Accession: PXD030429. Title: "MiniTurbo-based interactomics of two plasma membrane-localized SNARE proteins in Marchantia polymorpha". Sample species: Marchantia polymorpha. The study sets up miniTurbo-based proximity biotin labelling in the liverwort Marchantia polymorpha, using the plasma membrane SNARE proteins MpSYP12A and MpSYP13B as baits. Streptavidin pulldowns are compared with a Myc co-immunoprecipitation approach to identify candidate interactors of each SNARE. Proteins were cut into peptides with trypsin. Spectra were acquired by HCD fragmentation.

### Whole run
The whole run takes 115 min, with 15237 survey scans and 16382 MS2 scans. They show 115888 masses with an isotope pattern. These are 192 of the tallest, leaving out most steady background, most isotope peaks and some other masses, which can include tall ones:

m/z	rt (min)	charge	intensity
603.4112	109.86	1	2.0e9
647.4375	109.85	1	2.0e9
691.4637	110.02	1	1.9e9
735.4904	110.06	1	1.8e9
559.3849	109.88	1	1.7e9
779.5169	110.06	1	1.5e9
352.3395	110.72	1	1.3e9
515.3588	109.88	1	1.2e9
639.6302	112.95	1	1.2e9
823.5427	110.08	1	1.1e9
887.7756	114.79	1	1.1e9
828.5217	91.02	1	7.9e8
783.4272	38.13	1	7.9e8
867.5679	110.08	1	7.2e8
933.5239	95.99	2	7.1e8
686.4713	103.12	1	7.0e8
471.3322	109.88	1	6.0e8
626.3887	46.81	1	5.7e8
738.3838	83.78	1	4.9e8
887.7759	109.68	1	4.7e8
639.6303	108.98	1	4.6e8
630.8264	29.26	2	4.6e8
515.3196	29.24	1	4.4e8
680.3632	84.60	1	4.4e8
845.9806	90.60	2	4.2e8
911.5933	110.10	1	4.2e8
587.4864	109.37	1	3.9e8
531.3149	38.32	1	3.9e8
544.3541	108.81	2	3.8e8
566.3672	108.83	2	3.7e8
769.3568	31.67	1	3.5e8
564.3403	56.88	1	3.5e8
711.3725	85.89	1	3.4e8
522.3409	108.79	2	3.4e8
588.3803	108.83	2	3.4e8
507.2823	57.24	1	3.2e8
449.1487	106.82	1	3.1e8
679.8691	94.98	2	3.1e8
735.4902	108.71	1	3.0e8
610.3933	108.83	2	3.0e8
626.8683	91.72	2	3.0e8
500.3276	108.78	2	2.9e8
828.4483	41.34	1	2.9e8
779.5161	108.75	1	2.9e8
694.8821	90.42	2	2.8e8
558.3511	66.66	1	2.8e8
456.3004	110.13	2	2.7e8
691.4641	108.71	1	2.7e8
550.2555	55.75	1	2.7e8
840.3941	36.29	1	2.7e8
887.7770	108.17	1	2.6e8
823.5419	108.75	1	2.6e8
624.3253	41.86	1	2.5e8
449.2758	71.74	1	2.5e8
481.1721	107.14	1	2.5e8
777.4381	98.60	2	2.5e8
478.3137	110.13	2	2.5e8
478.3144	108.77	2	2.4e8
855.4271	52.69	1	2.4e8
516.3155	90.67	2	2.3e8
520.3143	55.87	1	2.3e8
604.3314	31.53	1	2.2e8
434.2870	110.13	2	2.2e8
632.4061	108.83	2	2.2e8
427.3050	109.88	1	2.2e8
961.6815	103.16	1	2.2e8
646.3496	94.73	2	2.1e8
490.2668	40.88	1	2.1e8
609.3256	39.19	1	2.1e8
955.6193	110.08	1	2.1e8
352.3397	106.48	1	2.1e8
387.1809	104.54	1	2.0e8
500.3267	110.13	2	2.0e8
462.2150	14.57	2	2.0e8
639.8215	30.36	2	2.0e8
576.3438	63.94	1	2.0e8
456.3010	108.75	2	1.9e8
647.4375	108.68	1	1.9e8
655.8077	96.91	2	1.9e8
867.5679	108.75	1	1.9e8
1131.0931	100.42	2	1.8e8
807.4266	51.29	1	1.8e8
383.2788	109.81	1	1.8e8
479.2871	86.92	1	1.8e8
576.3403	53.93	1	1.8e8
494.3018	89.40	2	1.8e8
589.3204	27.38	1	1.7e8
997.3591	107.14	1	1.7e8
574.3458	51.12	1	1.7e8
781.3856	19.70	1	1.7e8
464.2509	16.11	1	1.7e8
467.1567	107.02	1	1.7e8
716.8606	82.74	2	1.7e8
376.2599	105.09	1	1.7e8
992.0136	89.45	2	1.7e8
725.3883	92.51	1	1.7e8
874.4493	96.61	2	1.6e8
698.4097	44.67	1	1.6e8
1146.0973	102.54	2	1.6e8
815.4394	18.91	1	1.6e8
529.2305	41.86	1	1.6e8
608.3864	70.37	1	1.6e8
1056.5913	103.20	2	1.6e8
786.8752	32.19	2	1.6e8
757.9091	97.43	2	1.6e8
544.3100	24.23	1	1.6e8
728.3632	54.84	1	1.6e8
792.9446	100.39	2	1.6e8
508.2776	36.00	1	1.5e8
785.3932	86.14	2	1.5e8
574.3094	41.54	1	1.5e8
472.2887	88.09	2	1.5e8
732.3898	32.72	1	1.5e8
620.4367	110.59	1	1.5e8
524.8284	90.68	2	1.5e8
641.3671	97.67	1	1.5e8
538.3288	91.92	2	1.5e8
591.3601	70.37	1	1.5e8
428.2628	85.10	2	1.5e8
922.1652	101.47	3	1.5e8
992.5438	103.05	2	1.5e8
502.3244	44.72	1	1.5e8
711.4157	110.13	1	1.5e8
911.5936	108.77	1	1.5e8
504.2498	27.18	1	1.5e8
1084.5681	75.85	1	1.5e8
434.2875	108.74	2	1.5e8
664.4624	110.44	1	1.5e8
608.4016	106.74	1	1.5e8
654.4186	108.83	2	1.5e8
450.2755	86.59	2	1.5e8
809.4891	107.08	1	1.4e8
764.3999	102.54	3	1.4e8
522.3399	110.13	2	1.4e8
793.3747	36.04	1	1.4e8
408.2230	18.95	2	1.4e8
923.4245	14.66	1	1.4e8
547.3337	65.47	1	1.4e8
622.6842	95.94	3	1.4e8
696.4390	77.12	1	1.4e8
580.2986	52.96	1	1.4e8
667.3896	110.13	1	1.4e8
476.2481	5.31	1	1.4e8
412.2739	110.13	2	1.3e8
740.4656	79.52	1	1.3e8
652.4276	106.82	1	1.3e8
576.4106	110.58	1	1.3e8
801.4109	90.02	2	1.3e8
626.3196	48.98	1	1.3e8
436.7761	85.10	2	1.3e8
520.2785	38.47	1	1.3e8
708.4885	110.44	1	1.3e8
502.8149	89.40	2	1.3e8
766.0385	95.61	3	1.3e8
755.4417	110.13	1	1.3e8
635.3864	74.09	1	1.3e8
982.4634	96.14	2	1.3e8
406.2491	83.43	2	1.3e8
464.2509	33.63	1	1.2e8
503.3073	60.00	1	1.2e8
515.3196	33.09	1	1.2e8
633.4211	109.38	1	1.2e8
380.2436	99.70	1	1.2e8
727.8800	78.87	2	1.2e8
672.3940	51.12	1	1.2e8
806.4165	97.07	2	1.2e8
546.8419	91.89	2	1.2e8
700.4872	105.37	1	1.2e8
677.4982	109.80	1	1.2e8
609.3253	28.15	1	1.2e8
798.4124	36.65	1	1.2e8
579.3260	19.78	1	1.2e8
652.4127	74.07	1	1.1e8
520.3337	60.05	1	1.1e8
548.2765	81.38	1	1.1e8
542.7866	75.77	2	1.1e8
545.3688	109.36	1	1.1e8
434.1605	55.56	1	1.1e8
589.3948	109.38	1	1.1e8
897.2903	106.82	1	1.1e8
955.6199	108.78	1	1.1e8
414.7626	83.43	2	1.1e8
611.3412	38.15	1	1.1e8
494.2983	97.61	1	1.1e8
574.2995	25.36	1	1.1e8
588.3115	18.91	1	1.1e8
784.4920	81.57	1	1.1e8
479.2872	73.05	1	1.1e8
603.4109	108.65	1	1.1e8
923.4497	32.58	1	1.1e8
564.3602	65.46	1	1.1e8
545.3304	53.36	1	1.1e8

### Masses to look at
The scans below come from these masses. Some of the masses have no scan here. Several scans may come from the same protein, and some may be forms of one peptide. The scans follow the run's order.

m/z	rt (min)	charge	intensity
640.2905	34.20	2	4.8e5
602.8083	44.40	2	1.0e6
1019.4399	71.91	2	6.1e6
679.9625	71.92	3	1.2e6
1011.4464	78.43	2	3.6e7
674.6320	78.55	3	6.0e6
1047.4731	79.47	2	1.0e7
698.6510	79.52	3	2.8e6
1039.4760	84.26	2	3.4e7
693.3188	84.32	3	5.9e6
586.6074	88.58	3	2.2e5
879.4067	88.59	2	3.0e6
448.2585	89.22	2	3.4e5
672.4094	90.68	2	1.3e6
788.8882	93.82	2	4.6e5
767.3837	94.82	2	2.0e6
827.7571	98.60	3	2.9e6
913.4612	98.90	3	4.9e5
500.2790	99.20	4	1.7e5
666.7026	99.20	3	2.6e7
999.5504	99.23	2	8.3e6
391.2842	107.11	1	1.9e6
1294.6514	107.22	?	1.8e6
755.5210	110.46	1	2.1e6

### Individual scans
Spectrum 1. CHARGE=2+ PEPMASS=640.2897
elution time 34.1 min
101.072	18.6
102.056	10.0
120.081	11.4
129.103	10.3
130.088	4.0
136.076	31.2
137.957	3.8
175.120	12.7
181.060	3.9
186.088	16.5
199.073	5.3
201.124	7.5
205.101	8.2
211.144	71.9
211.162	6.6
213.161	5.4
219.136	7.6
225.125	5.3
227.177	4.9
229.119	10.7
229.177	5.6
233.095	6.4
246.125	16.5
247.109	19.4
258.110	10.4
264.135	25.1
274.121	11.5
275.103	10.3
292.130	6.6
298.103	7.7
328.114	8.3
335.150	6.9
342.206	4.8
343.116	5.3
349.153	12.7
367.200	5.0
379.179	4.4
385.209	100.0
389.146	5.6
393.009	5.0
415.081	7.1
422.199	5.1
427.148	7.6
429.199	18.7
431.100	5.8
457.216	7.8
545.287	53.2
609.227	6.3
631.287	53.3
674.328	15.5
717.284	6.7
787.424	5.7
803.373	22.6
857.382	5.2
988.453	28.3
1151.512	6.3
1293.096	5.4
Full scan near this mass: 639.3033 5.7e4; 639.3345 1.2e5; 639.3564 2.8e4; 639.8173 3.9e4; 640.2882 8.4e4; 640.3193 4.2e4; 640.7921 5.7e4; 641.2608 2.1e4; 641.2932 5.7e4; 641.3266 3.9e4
Peptide call: QYGQEEPLC[Carbamidomethyl]R (confident)
Fragment annotation:
int(PL): 211.14
prec-H2O++: 631.29
y4: 545.29
immonium Y: 136.08
y8: 988.45
a2: 264.14
y6: 803.37
a1: 101.07
int(GQ): 186.09
y5: 674.33
y1: 175.12
b3: 349.15
b2-H2O: 274.12
int(QE): 258.11
b2-NH3: 275.10
immonium E: 102.06
y7-H2O++: 457.22
y2: 335.15
b6-H2O: 717.28
b2: 292.13
y9: 1151.51

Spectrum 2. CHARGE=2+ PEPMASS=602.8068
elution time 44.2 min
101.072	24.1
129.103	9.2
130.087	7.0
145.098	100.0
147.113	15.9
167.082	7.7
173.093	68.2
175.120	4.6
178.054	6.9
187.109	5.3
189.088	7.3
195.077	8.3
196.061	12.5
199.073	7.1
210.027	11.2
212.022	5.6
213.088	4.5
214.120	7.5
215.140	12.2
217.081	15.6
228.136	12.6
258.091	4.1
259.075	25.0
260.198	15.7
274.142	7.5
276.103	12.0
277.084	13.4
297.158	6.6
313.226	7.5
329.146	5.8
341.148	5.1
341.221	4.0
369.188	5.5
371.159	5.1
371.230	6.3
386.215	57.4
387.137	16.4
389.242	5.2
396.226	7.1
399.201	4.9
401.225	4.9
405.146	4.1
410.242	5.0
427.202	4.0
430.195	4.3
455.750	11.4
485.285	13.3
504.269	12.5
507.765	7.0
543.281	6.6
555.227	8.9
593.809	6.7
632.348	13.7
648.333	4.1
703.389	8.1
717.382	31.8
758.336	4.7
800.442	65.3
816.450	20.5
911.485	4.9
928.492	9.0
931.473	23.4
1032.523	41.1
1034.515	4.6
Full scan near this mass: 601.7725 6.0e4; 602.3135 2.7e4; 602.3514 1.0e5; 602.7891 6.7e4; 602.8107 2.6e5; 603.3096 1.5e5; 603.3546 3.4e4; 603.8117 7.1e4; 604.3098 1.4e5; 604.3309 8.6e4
Peptide call: TATDVNVDEIK (confident)
Fragment annotation:
a2: 145.10
b2: 173.09
y9: 1032.52
y6: 717.38
y8: 931.47
y7: 816.45
y1: 147.11
y2: 260.20
int(TD): 217.08
y4: 504.27
y1-H2O: 129.10
int(VN): 214.12
b3: 274.14
int(TD-CO): 189.09
int(TD-H2O): 199.07
y1-NH3: 130.09
y9-H2O++: 507.77
prec-H2O++: 593.81
y10-H2O++: 543.28
y3-H2O: 371.23
int(DVN): 329.15
y3: 389.24
b4-H2O: 371.16
int(TDVN): 430.20

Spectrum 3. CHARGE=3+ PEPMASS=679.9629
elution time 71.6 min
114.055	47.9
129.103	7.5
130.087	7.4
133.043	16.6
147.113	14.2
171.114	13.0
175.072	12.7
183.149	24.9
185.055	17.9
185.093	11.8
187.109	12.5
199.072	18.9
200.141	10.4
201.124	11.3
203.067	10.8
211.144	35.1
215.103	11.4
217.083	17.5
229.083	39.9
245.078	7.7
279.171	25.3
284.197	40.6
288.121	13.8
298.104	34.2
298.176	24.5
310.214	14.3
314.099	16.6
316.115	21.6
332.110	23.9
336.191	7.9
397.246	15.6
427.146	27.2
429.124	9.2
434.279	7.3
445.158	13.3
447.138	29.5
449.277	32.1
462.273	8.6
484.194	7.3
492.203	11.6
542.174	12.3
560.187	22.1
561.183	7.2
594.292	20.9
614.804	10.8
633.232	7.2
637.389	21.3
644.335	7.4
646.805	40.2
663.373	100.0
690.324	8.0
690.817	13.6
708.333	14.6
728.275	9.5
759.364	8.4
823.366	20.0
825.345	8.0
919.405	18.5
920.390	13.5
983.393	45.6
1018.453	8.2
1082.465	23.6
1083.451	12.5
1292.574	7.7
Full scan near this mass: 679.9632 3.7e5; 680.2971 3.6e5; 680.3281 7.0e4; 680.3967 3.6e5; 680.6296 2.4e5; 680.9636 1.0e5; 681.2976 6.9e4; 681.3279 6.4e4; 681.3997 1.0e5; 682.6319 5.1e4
Peptide call: [Acetyl]-ADSEDVSPLVC[Carbamidomethyl]DNGSGM[Oxidation]VK (confident)
Fragment annotation:
b1: 114.06
y9: 983.39
y12++: 646.81
b2: 229.08
b3-H2O: 298.10
int(DSED): 447.14
b4-H2O: 427.15
int(SPL): 298.18
int(DSE): 332.11
y10: 1082.47
b5: 560.19
b3: 316.12
y6: 594.29
y8: 823.37
immonium C(cam): 133.04
int(DSE-H2O): 314.10
int(VSPL): 397.25
y7: 708.33
int(PLV): 310.21
y1: 147.11
a3: 288.12
b4: 445.16
b5-H2O: 542.17
y9++: 492.20
y12-CH4SO++: 614.80
b7-H2O: 728.28
y8-CH4SO: 759.36
y13++: 690.32
y1-H2O: 129.10
y7-CH4SO: 644.34
y1-NH3: 130.09

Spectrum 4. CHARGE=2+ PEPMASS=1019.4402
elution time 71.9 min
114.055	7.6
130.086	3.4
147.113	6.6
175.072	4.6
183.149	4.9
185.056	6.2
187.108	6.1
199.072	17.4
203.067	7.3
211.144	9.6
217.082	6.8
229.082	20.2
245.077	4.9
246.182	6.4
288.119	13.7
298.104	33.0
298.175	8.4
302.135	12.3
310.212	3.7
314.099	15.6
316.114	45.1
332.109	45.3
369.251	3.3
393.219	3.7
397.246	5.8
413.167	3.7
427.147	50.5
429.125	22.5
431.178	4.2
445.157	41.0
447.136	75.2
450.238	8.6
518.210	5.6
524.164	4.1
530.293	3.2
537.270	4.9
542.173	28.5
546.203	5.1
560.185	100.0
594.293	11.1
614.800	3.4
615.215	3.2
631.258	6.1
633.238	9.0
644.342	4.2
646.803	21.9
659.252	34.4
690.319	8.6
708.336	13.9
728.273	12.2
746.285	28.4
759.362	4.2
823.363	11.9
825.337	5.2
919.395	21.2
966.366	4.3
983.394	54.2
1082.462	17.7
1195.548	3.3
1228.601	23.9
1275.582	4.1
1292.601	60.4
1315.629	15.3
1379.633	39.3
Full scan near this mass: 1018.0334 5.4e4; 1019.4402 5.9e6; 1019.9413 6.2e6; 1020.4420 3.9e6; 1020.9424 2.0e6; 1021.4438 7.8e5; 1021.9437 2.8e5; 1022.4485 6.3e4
The same neutral mass as scan 3, in a different charge state and at about the same time. The peaks in common include scan 3's y1, y6, y7, y8, y9, y10, y12++ and y13++.
Peptide call: [Acetyl]-ADSEDVSPLVC[Carbamidomethyl]DNGSGM[Oxidation]VK (confident)
Fragment annotation:
b5: 560.19
int(DSED): 447.14
y12: 1292.60
y9: 983.39
b4-H2O: 427.15
int(DSE): 332.11
b3: 316.11
b4: 445.16
y13: 1379.63
b6: 659.25
b3-H2O: 298.10
b5-H2O: 542.17
b7: 746.29
y12-CH4SO: 1228.60
y12++: 646.80
y9-CH4SO: 919.40
b2: 229.08
y10: 1082.46
int(SE-H2O): 199.07
int(DSE-H2O): 314.10
y13-CH4SO: 1315.63
y7: 708.34
a3: 288.12
int(DVS): 302.14
b7-H2O: 728.27
y8: 823.36
y6: 594.29
int(PL): 211.14
y13++: 690.32
y4: 450.24
int(SPL): 298.18
b1: 114.06
int(DS): 203.07
int(SE): 217.08
y1: 147.11
y2: 246.18
int(DS-H2O): 185.06
a6: 631.26
int(VS): 187.11
int(VSPL): 397.25
int(PL-CO): 183.15
y5: 537.27
int(ED): 245.08
int(DS-CO): 175.07
y9-NH3: 966.37
y8-CH4SO: 759.36
y7-CH4SO: 644.34
int(SEDV): 431.18
y12-NH3: 1275.58
int(PLV): 310.21
y3: 393.22
y12-CH4SO++: 614.80
y1-NH3: 130.09
y11: 1195.55
y6-CH4SO: 530.29

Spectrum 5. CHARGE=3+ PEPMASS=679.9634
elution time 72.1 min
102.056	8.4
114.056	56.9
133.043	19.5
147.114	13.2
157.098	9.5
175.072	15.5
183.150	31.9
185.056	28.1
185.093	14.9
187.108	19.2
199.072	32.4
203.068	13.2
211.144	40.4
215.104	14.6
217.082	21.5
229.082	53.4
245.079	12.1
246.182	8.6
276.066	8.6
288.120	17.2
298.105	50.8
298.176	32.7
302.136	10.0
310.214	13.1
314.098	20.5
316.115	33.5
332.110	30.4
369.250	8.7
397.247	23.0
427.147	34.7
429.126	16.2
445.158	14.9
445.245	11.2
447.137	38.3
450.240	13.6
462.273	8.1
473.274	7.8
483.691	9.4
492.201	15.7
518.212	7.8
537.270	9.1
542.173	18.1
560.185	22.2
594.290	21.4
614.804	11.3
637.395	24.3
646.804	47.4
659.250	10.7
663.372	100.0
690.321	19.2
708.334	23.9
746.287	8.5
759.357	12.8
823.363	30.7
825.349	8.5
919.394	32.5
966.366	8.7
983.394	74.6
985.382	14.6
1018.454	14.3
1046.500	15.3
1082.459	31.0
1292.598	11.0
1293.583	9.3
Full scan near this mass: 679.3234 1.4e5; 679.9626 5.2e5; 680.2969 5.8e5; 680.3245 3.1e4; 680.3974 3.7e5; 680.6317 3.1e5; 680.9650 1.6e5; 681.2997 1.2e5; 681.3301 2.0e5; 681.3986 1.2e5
Same precursor as scan 3. Shared peaks include that scan's y6, y7, y8, y9, y9++, y10, y12++ and y13++.
Peptide call: [Acetyl]-ADSEDVSPLVC[Carbamidomethyl]DNGSGM[Oxidation]VK (confident)
Fragment annotation:
y9: 983.39
b1: 114.06
b2: 229.08
b3-H2O: 298.11
y12++: 646.80
int(PL): 211.14
int(DSED): 447.14
b4-H2O: 427.15
b3: 316.12
int(SPL): 298.18
y9-CH4SO: 919.39
int(SE-H2O): 199.07
int(PL-CO): 183.15
y10: 1082.46
y8: 823.36
int(DSE): 332.11
int(DS-H2O): 185.06
y7: 708.33
int(VSPL): 397.25
b5: 560.19
int(SE): 217.08
y6: 594.29
int(DSE-H2O): 314.10
immonium C(cam): 133.04
int(VS): 187.11
y13++: 690.32
b5-H2O: 542.17
a3: 288.12
y9++: 492.20
int(DS-CO): 175.07
b4: 445.16
int(SP): 185.09
int(DV): 215.10
y4: 450.24
y1: 147.11
int(DS): 203.07
int(PLV): 310.21
int(ED): 245.08
y12-CH4SO++: 614.80
y12: 1292.60
b6: 659.25
int(DVS): 302.14
int(SP-CO): 157.10
y9-NH3++: 483.69
y5: 537.27
y9-NH3: 966.37
int(C[Carbamidomethyl]D): 276.07
y2: 246.18
b7: 746.29
immonium E: 102.06
y5-CH4SO: 473.27

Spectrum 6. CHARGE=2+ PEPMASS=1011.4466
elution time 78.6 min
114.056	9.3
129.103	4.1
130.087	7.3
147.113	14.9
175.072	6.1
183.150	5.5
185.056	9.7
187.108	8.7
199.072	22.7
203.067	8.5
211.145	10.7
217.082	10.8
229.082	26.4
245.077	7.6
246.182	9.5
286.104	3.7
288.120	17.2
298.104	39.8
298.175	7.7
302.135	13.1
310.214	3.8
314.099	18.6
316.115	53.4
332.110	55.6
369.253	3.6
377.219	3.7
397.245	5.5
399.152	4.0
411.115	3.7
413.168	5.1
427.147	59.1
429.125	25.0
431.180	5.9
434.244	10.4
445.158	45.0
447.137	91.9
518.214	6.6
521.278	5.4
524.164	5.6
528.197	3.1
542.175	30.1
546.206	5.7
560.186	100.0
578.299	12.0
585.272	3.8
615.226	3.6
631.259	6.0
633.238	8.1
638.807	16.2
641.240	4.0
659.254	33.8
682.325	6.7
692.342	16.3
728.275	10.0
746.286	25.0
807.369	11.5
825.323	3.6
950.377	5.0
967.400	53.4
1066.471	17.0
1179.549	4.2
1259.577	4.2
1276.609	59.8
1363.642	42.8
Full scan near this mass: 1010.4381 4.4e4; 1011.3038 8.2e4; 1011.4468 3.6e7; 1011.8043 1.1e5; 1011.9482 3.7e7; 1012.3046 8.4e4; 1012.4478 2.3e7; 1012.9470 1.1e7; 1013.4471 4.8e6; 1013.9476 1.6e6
Against scan 4, this peptide measures about 15.99 Da lighter. Recurring here: that scan's b2, b3, b4, b5, b6, b7, y1 and y2. Moved by the same mass: that scan's y4 to 434.24, y5 to 521.28, y6 to 578.30, y7 to 692.34, y8 to 807.37.
Peptide call: [Acetyl]-ADSEDVSPLVC[Carbamidomethyl]DNGSGMVK (confident)
Fragment annotation:
b5: 560.19
int(DSED): 447.14
y12: 1276.61
b4-H2O: 427.15
int(DSE): 332.11
b3: 316.12
y9: 967.40
b4: 445.16
y13: 1363.64
b3-H2O: 298.10
b6: 659.25
b5-H2O: 542.18
b2: 229.08
b7: 746.29
int(SE-H2O): 199.07
int(DSE-H2O): 314.10
a3: 288.12
y10: 1066.47
y7: 692.34
y12++: 638.81
y1: 147.11
int(DVS): 302.14
y6: 578.30
y8: 807.37
int(SE): 217.08
int(PL): 211.15
y4: 434.24
b7-H2O: 728.28
int(DS-H2O): 185.06
y2: 246.18
b1: 114.06
int(VS): 187.11
int(DS): 203.07
int(SPL): 298.18
int(ED): 245.08
y1-NH3: 130.09
y13++: 682.33
int(DS-CO): 175.07
a6: 631.26
int(SEDV): 431.18
int(PL-CO): 183.15
int(VSPL): 397.25
y5: 521.28
y9-NH3: 950.38
y12-NH3: 1259.58
y11: 1179.55
y1-H2O: 129.10
b6-H2O: 641.24
int(PLVC[Carbamidomethyl]D): 585.27
int(PLV): 310.21
y3: 377.22
b8-H2O: 825.32

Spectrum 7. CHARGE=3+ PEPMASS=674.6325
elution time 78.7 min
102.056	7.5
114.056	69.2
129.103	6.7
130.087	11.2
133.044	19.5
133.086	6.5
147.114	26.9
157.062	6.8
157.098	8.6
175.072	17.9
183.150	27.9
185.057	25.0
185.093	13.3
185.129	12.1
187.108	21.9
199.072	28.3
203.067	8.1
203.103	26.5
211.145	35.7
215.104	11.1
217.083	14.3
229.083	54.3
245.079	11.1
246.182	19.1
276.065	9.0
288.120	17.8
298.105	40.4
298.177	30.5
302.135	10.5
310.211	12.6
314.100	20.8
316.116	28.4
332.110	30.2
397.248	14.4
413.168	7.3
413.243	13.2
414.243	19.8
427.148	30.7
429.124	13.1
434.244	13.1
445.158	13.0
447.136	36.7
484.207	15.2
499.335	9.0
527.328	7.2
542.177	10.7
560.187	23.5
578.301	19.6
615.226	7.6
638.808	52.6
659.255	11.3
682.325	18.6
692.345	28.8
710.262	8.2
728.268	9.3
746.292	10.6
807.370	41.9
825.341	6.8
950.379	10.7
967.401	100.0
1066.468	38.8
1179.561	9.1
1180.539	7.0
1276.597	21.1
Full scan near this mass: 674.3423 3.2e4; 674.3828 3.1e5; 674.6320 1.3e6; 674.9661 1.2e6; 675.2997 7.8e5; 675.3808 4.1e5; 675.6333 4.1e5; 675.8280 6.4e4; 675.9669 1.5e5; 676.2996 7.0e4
Same neutral mass as scan 6, at another charge and at about the same time. Recurring here: scan 6's y6, y7, y8, y9, y10, y11, y12++ and y13++.
Peptide call: [Acetyl]-ADSEDVSPLVC[Carbamidomethyl]DNGSGMVK (confident)
Fragment annotation:
y9: 967.40
b1: 114.06
b2: 229.08
y12++: 638.81
y8: 807.37
b3-H2O: 298.11
y10: 1066.47
int(DSED): 447.14
int(PL): 211.15
b4-H2O: 427.15
int(SPL): 298.18
int(DSE): 332.11
y7: 692.35
b3: 316.12
int(SE-H2O): 199.07
int(PL-CO): 183.15
y1: 147.11
int(DS-H2O): 185.06
b5: 560.19
int(VS): 187.11
int(DSE-H2O): 314.10
y6: 578.30
immonium C(cam): 133.04
y2: 246.18
y13++: 682.33
int(DS-CO): 175.07
a3: 288.12
y9++: 484.21
int(VSPL): 397.25
int(SE): 217.08
int(SP): 185.09
y4: 434.24
b4: 445.16
int(PLV): 310.21
b6: 659.26
y1-NH3: 130.09
int(ED): 245.08
int(DV): 215.10
b5-H2O: 542.18
y9-NH3: 950.38
b7: 746.29
int(DVS): 302.14
y11: 1179.56
int(C[Carbamidomethyl]D): 276.07
int(SP-CO): 157.10
int(DS): 203.07
immonium E: 102.06
y1-H2O: 129.10

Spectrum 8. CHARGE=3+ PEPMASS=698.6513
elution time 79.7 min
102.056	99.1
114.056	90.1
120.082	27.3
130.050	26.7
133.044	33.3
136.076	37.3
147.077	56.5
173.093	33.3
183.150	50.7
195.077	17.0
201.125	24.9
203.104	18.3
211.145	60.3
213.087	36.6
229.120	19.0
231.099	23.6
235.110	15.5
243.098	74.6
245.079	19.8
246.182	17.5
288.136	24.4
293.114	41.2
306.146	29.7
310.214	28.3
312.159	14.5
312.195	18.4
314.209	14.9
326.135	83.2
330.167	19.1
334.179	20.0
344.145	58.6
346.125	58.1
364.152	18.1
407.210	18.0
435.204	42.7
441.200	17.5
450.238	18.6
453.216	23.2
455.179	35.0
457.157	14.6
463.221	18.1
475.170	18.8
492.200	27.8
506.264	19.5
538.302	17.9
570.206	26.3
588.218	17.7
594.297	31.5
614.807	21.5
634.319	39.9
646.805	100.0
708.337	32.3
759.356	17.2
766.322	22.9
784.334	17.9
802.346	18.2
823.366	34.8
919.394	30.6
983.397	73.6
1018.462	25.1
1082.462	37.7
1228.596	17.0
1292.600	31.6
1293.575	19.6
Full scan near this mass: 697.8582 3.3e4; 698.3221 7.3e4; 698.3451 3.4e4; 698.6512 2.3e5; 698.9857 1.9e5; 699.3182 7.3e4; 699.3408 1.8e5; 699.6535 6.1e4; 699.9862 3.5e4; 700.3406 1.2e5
Peptide call: [Acetyl]-AETEDITPLVC[Carbamidomethyl]DNGSGM[Oxidation]VK (confident)
Fragment annotation:
y12++: 646.81
immonium E: 102.06
b1: 114.06
b3-H2O: 326.14
b2: 243.10
y9: 983.40
b3: 344.15
int(TED): 346.13
y10: 1082.46
b4-H2O: 455.18
y8: 823.37
immonium C(cam): 133.04
y7: 708.34
y12: 1292.60
y6: 594.30
y9-CH4SO: 919.39
int(PLV): 310.21
y9++: 492.20
b5-H2O: 570.21
y10-CH4SO: 1018.46
y12-CH4SO++: 614.81
int(DIT): 330.17
int(ETED): 475.17
y4: 450.24
int(ITP): 312.20
b7: 802.35
b7-H2O: 784.33
b5: 588.22
y2: 246.18
y12-CH4SO: 1228.60
int(DIT-H2O): 312.16

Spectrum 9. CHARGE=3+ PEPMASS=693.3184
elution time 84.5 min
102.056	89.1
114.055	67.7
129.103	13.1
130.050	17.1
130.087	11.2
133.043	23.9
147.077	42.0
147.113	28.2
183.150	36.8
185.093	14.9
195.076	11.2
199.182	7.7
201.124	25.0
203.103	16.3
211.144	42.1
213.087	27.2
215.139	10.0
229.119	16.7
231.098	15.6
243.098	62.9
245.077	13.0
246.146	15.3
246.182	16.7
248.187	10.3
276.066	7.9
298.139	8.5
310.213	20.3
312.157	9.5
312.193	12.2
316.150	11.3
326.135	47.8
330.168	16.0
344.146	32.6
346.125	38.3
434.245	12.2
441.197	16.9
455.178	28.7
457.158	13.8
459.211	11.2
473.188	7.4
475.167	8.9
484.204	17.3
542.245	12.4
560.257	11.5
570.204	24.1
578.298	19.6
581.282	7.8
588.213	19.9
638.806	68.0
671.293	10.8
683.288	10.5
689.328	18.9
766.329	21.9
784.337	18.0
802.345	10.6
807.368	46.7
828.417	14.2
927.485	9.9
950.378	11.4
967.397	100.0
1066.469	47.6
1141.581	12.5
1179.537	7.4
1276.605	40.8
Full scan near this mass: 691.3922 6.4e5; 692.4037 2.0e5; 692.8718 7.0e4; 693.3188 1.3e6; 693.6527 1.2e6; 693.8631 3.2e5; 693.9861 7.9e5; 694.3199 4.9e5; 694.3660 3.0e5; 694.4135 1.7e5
Relative to scan 8, this peptide measures about 16.00 Da lighter. Shared peaks include scan 8's b1, b2, b3, b5, b7 and y2. Shifted by that mass, divided by the ion's charge: that scan's y4 to 434.25, y6 to 578.30, y8 to 807.37, y9 to 967.40, y9++ to 484.20.
Peptide call: [Acetyl]-AETEDITPLVC[Carbamidomethyl]DNGSGMVK (confident)
Fragment annotation:
y9: 967.40
immonium E: 102.06
y12++: 638.81
b1: 114.06
b2: 243.10
b3-H2O: 326.14
y10: 1066.47
y8: 807.37
int(PL): 211.14
y12: 1276.61
int(TED): 346.13
int(PL-CO): 183.15
b3: 344.15
b4-H2O: 455.18
y1: 147.11
int(ET-H2O): 213.09
int(DI-CO): 201.12
b5-H2O: 570.20
immonium C(cam): 133.04
int(PLV): 310.21
b5: 588.21
y6: 578.30
y13++: 689.33
b7-H2O: 784.34
y9++: 484.20
y2: 246.18
int(DI): 229.12
int(ET-CO): 203.10
int(DIT): 330.17
int(ET): 231.10
y1-H2O: 129.10
int(ED): 245.08
int(ITP): 312.19
y4: 434.25
y9-NH3: 950.38
a3: 316.15
y1-NH3: 130.09
int(TEDI): 459.21
b7: 802.35
b6-H2O: 683.29
int(IT): 215.14
int(DIT-H2O): 312.16
int(ETED): 475.17
int(C[Carbamidomethyl]D): 276.07
b4: 473.19

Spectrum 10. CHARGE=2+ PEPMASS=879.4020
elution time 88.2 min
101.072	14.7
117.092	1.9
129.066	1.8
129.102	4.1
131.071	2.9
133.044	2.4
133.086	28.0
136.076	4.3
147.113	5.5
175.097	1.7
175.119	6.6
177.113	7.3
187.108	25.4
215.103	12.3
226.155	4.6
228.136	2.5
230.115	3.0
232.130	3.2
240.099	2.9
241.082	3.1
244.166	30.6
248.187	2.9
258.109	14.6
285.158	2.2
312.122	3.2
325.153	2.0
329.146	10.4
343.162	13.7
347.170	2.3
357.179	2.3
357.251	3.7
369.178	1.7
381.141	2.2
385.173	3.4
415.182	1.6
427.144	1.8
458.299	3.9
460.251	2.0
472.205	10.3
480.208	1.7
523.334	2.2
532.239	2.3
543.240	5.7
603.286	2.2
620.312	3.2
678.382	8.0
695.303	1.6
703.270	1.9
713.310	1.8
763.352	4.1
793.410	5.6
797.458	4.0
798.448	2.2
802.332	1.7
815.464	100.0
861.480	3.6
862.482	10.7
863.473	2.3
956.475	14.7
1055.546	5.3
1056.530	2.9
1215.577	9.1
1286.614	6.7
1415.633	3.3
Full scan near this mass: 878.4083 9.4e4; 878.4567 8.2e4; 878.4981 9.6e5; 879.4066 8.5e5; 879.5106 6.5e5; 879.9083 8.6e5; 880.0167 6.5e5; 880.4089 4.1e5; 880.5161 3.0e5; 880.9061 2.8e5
Peptide call: DVQEAC[Carbamidomethyl]VYDGYTLPK (probable)
Fragment annotation:
y2: 244.17
a2: 187.11
immonium Q: 101.07
y8: 956.48
b3: 343.16
b2: 215.10
int(QEA): 329.15
b4: 472.21
y10: 1215.58
y6: 678.38
y11: 1286.61
b5: 543.24
y7: 793.41
y1: 147.11
y9: 1055.55
y2-H2O: 226.16
immonium Y: 136.08
y1-H2O: 129.10
y13-H2O++: 763.35
y4: 458.30
y3: 357.25
immonium C(cam): 133.04
int(VQE): 357.18
b3-H2O: 325.15
b6: 703.27

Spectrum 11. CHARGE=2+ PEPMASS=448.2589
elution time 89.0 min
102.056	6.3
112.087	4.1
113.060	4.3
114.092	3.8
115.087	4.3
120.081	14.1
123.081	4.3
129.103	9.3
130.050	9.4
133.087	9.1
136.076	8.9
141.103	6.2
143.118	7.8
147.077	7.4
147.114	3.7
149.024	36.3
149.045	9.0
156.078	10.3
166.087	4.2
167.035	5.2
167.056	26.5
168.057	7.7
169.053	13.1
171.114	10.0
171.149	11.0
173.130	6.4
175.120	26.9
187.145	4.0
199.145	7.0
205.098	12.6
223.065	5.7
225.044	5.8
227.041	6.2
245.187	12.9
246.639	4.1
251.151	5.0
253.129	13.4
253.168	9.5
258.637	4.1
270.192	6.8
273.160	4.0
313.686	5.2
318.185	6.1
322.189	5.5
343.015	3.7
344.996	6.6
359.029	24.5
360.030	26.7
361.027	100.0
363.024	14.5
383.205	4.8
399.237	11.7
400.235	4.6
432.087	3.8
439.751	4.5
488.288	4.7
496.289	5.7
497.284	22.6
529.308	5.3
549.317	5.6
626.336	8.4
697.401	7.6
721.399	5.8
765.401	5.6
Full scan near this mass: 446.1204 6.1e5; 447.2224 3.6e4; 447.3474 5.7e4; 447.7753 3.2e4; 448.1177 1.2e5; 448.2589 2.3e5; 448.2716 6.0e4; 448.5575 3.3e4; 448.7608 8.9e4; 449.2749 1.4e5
Peptide call: IREPPQR (possible)
Fragment annotation:
y1: 175.12
y4: 497.28
b3: 399.24
b2-NH3: 253.17
y5: 626.34
b2: 270.19
immonium E: 102.06
b6: 721.40
b4: 496.29
y6-NH3: 765.40
y3-NH3: 383.21
y3: 400.24
prec-NH3++: 439.75
immonium R-NH3: 112.09

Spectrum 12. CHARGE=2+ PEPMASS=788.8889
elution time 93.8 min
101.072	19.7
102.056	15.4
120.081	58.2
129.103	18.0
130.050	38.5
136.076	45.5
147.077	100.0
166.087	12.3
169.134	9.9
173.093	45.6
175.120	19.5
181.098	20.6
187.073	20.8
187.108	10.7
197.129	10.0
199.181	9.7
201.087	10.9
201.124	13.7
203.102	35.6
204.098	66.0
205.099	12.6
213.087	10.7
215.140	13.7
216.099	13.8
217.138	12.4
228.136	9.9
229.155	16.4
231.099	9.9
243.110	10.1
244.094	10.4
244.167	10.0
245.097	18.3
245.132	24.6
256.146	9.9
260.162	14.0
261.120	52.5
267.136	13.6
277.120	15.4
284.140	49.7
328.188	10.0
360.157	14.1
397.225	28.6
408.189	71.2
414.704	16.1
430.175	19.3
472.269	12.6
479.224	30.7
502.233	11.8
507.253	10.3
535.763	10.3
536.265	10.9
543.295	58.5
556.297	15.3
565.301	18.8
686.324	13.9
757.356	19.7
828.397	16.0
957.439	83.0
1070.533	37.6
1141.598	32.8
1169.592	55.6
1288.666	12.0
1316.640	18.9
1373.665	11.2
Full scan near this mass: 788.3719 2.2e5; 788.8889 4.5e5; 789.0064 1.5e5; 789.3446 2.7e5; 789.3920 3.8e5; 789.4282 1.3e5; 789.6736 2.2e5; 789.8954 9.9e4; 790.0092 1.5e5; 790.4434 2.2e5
Peptide call: RQNTGEAAEIVFGGQ (confident)
Fragment annotation:
y1: 147.08
b9: 957.44
y4: 408.19
y2: 204.10
immonium F: 120.08
b11: 1169.59
y3: 261.12
int(EA-CO): 173.09
y1-NH3: 130.05
b10: 1070.53
a11: 1141.60
b9++: 479.22
y2-NH3: 187.07
b7: 757.36
immonium Q: 101.07
b8++: 414.70
b8: 828.40
immonium E: 102.06
b6: 686.32
int(NT): 216.10
int(FG): 205.10
b13: 1373.67
int(EA): 201.09
b10++ isotope: 536.27
y3-NH3: 244.09
b10++: 535.76
y5: 507.25
y3-H2O: 243.11

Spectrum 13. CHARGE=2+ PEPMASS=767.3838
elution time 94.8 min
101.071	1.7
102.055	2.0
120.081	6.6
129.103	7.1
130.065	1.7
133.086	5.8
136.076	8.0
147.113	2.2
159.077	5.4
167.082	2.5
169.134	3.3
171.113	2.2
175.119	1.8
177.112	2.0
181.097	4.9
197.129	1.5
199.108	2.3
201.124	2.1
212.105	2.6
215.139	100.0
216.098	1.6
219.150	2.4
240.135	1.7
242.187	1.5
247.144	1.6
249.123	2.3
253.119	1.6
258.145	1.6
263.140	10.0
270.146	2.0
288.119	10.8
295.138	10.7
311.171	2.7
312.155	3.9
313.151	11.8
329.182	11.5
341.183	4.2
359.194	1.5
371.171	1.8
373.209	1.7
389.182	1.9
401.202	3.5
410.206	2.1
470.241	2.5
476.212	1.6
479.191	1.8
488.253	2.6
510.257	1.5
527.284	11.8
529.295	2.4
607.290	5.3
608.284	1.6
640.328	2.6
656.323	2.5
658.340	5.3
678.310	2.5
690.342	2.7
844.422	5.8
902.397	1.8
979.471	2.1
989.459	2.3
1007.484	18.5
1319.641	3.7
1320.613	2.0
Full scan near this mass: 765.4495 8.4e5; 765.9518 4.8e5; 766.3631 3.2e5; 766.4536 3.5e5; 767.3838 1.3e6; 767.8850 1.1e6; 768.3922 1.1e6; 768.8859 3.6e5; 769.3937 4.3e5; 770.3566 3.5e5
Peptide call: TGEIKEWYPTNPV (confident)
Fragment annotation:
y2: 215.14
b8: 1007.48
y5: 527.28
int(PTN): 313.15
y3: 329.18
b3: 288.12
int(PTN-H2O): 295.14
immonium Y: 136.08
b7: 844.42
b2: 159.08
int(KEWY): 607.29
b6: 658.34
int(PT-H2O): 181.10
y3-NH3: 312.16
b11: 1319.64
b4: 401.20
y3-H2O: 311.17
y6: 690.34
b6-H2O: 640.33
int(NP): 212.11
b5: 529.30
int(PT): 199.11
int(PT-CO): 171.11
int(PTNP): 410.21
immonium E: 102.06
int(EWY): 479.19
a4: 373.21
int(KE-H2O): 240.14
int(YPTN): 476.21
int(TN): 216.10
int(KE): 258.15
y2-H2O: 197.13
y5-NH3: 510.26
int(IK): 242.19

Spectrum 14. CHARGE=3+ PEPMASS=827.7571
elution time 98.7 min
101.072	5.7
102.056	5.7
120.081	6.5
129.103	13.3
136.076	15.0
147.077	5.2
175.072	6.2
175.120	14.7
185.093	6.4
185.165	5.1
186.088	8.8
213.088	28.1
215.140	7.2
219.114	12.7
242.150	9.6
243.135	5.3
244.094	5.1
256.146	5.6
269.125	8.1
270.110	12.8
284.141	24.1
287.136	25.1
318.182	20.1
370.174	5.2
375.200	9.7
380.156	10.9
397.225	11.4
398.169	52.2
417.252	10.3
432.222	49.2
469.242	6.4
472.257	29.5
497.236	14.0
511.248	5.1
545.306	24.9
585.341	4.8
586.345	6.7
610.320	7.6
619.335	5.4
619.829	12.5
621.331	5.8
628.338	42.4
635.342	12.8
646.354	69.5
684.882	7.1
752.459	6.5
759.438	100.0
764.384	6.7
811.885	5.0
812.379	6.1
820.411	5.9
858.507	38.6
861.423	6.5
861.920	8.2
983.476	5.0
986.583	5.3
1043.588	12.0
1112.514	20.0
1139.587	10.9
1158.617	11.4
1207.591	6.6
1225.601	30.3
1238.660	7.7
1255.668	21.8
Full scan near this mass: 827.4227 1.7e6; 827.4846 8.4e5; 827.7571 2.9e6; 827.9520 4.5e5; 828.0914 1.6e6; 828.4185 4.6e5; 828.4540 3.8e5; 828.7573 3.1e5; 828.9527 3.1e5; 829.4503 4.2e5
Peptide call: SSSSLEKTYELPDGQVITIGAER selected as M+1 (confident)
Fragment annotation:
y7: 759.44
y6: 646.35
int(PDGQ): 398.17
y4: 432.22
y12++: 628.34
y8: 858.51
b11: 1225.60
int(PD): 213.09
y2-NH3: 287.14
y5: 545.31
y12: 1255.67
b10: 1112.51
immonium Y: 136.08
y1: 175.12
int(PDGQV): 497.24
int(PDG): 270.11
y12-NH3++: 619.83
y10: 1043.59
y11: 1158.62
y3: 375.20
int(IGA): 242.15
int(GQ): 186.09
b16++ isotope: 861.92
int(PDGQVI): 610.32
int(IT): 215.14
y13++: 684.88
b11-H2O: 1207.59
b16++: 861.42
int(PD-CO): 185.09
b2: 175.07
b15++ isotope: 812.38
b8: 820.41
immonium E: 102.06
immonium Q: 101.07
y12-H2O++: 619.34
int(LE): 243.14
a2: 147.08
b3-H2O: 244.09
b15++: 811.89
b9: 983.48

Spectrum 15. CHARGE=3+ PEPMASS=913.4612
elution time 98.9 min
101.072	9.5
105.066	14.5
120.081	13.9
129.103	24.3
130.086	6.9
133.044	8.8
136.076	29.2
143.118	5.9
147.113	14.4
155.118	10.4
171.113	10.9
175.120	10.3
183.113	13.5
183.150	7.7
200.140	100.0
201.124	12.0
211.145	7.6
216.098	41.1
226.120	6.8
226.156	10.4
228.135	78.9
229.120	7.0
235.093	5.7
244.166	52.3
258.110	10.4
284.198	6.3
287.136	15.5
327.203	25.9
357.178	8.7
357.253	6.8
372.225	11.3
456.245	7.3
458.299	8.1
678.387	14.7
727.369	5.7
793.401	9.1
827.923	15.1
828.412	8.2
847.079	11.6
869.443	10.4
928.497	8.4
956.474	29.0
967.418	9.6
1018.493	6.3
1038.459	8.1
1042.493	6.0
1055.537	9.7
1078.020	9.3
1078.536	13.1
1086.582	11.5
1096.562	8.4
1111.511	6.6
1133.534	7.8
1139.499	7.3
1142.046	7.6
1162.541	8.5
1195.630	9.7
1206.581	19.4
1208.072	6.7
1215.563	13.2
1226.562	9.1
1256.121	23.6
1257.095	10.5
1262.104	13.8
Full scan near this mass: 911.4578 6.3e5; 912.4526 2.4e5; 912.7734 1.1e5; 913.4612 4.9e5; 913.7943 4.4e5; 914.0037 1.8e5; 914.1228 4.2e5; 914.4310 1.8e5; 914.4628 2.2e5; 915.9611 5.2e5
Compared with scan 10, this peptide measures about 980.57 Da heavier. Shared peaks include that scan's y2, y3, y4, y6, y7, y8, y9 and y10.
Peptide call: NIVEQAAVRDVQEAC[Carbamidomethyl]VYDGYTLPK (probable)
Fragment annotation:
a2: 200.14
b2: 228.14
y2: 244.17
immonium Y: 136.08
y8: 956.47
b3: 327.20
y1-H2O: 129.10
y22++: 1256.12
y21++: 1206.58
y6: 678.39
y1: 147.11
y10: 1215.56
int(VE-CO): 201.12
int(AV): 171.11
y2-H2O: 226.16
int(EQ): 258.11
b11: 1195.63
y9: 1055.54
immonium Q: 101.07
y19++: 1078.02
y7: 793.40
immonium C(cam): 133.04
int(VEQ): 357.18
b10: 1096.56
y4: 458.30
y20-NH3++: 1133.53
int(LP-CO): 183.15
int(LP): 211.15
y20++: 1142.05
b4: 456.25
int(VE): 229.12
y1-NH3: 130.09
y3: 357.25
y18++: 1042.49
int(AV-CO): 143.12

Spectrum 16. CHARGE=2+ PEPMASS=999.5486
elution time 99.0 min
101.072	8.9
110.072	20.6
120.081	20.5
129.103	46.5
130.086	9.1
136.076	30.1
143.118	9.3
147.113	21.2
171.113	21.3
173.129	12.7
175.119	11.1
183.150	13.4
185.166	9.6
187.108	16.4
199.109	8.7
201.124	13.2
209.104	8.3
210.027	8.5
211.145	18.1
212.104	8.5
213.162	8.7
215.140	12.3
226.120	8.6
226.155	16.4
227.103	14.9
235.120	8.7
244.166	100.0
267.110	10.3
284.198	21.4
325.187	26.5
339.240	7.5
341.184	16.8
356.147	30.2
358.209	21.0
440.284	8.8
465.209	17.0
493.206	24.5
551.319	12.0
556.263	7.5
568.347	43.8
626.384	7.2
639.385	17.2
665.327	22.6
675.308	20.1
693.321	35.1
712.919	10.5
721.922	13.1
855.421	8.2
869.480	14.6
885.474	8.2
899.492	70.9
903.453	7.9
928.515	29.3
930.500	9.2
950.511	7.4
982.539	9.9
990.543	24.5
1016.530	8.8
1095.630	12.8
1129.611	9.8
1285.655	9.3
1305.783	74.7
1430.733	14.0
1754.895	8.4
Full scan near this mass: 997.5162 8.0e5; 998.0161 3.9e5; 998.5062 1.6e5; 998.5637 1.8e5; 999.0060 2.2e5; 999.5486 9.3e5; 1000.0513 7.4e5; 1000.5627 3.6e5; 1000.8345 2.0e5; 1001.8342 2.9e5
Peptide call: VTPEEHPILLTEAPLNPK (confident)
Fragment annotation:
y2: 244.17
y12: 1305.78
y16++: 899.49
y1-H2O: 129.10
y5: 568.35
b6: 693.32
int(PEE): 356.15
int(PLN): 325.19
int(PEEH): 493.21
prec-H2O++: 990.54
a6: 665.33
int(TP-CO): 171.11
y1: 147.11
y3: 358.21
immonium H: 110.07
b6-H2O: 675.31
int(PI): 211.15
y6: 639.39
y3-NH3: 341.18
y2-H2O: 226.16
int(PE): 227.10
y8: 869.48
b13: 1430.73
int(PI-CO): 183.15
b2: 201.12
y13++: 721.92
y10: 1095.63
a2: 173.13
int(LT): 215.14
y5-NH3: 551.32
y13-H2O++: 712.92
int(EH): 267.11
y9: 982.54
b10: 1129.61
y1-NH3: 130.09
b9: 1016.53
int(TP): 199.11
int(HP): 235.12
int(NP): 212.10
b8: 903.45
b5: 556.26

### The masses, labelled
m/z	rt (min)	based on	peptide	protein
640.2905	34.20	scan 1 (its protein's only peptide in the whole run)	QYGQEEPLC[Carbamidomethyl]R	CCT-theta (A0A176WA26) (rests on one peptide)
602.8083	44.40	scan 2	TATDVNVDEIK	Rieske domain-containing protein (A0A176VST2)
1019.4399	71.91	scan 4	[Acetyl]-ADSEDVSPLVC[Carbamidomethyl]DNGSGM[Oxidation]VK	a variant or close relative of Actin (A0A176WPQ5)
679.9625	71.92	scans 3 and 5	[Acetyl]-ADSEDVSPLVC[Carbamidomethyl]DNGSGM[Oxidation]VK	a variant or close relative of Actin (A0A176WPQ5)
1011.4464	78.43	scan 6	[Acetyl]-ADSEDVSPLVC[Carbamidomethyl]DNGSGMVK	a variant or close relative of Actin (A0A176WPQ5)
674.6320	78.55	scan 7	[Acetyl]-ADSEDVSPLVC[Carbamidomethyl]DNGSGMVK	a variant or close relative of Actin (A0A176WPQ5)
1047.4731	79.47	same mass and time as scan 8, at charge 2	[Acetyl]-AETEDITPLVC[Carbamidomethyl]DNGSGM[Oxidation]VK	a variant or close relative of Actin (A0A176WPQ5)
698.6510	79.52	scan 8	[Acetyl]-AETEDITPLVC[Carbamidomethyl]DNGSGM[Oxidation]VK	a variant or close relative of Actin (A0A176WPQ5)
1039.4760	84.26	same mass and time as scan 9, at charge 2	[Acetyl]-AETEDITPLVC[Carbamidomethyl]DNGSGMVK	a variant or close relative of Actin (A0A176WPQ5)
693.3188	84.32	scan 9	[Acetyl]-AETEDITPLVC[Carbamidomethyl]DNGSGMVK	a variant or close relative of Actin (A0A176WPQ5)
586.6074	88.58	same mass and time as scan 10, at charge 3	DVQEAC[Carbamidomethyl]VYDGYTLPK	40S ribosomal protein S26 (A0A176W0N5)
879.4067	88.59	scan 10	DVQEAC[Carbamidomethyl]VYDGYTLPK	40S ribosomal protein S26 (A0A176W0N5)
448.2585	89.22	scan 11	IREPPQR (only a guess)	40S ribosomal protein S26 (A0A176W0N5), if the peptide is right
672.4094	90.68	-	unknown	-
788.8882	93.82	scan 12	RQNTGEAAEIVFGGQ	Rieske domain-containing protein (A0A176VST2)
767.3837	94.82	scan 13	TGEIKEWYPTNPV	Rieske domain-containing protein (A0A176VST2)
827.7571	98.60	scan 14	SSSSLEKTYELPDGQVITIGAER selected as M+1	a variant or close relative of Actin (A0A176WPQ5)
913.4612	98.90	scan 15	NIVEQAAVRDVQEAC[Carbamidomethyl]VYDGYTLPK	40S ribosomal protein S26 (A0A176W0N5)
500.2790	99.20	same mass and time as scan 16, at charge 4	VTPEEHPILLTEAPLNPK	a variant or close relative of Actin (A0A176WPQ5)
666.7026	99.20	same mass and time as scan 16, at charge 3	VTPEEHPILLTEAPLNPK	a variant or close relative of Actin (A0A176WPQ5)
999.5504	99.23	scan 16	VTPEEHPILLTEAPLNPK	a variant or close relative of Actin (A0A176WPQ5)
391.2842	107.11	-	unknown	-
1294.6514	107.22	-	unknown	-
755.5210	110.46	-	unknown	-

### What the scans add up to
- Scans 2, 12 and 13: 3 peptides of Rieske domain-containing protein (AXG93_285s1100, A0A176VST2). These scans cover residues 169-181, 210-224 and 230-240 of its 413 residues.
- Scans 3, 4, 5, 6, 7, 8, 9, 14 and 16: 4 peptides of Actin (AXG93_763s1210, A0A176WPQ5) or of its close relatives.
- Scans 10 and 15: 2 peptides of 40S ribosomal protein S26 (AXG93_4542s1550, A0A176W0N5). These scans cover residues 43-66 of its 224 residues. Scan 11 may belong here too.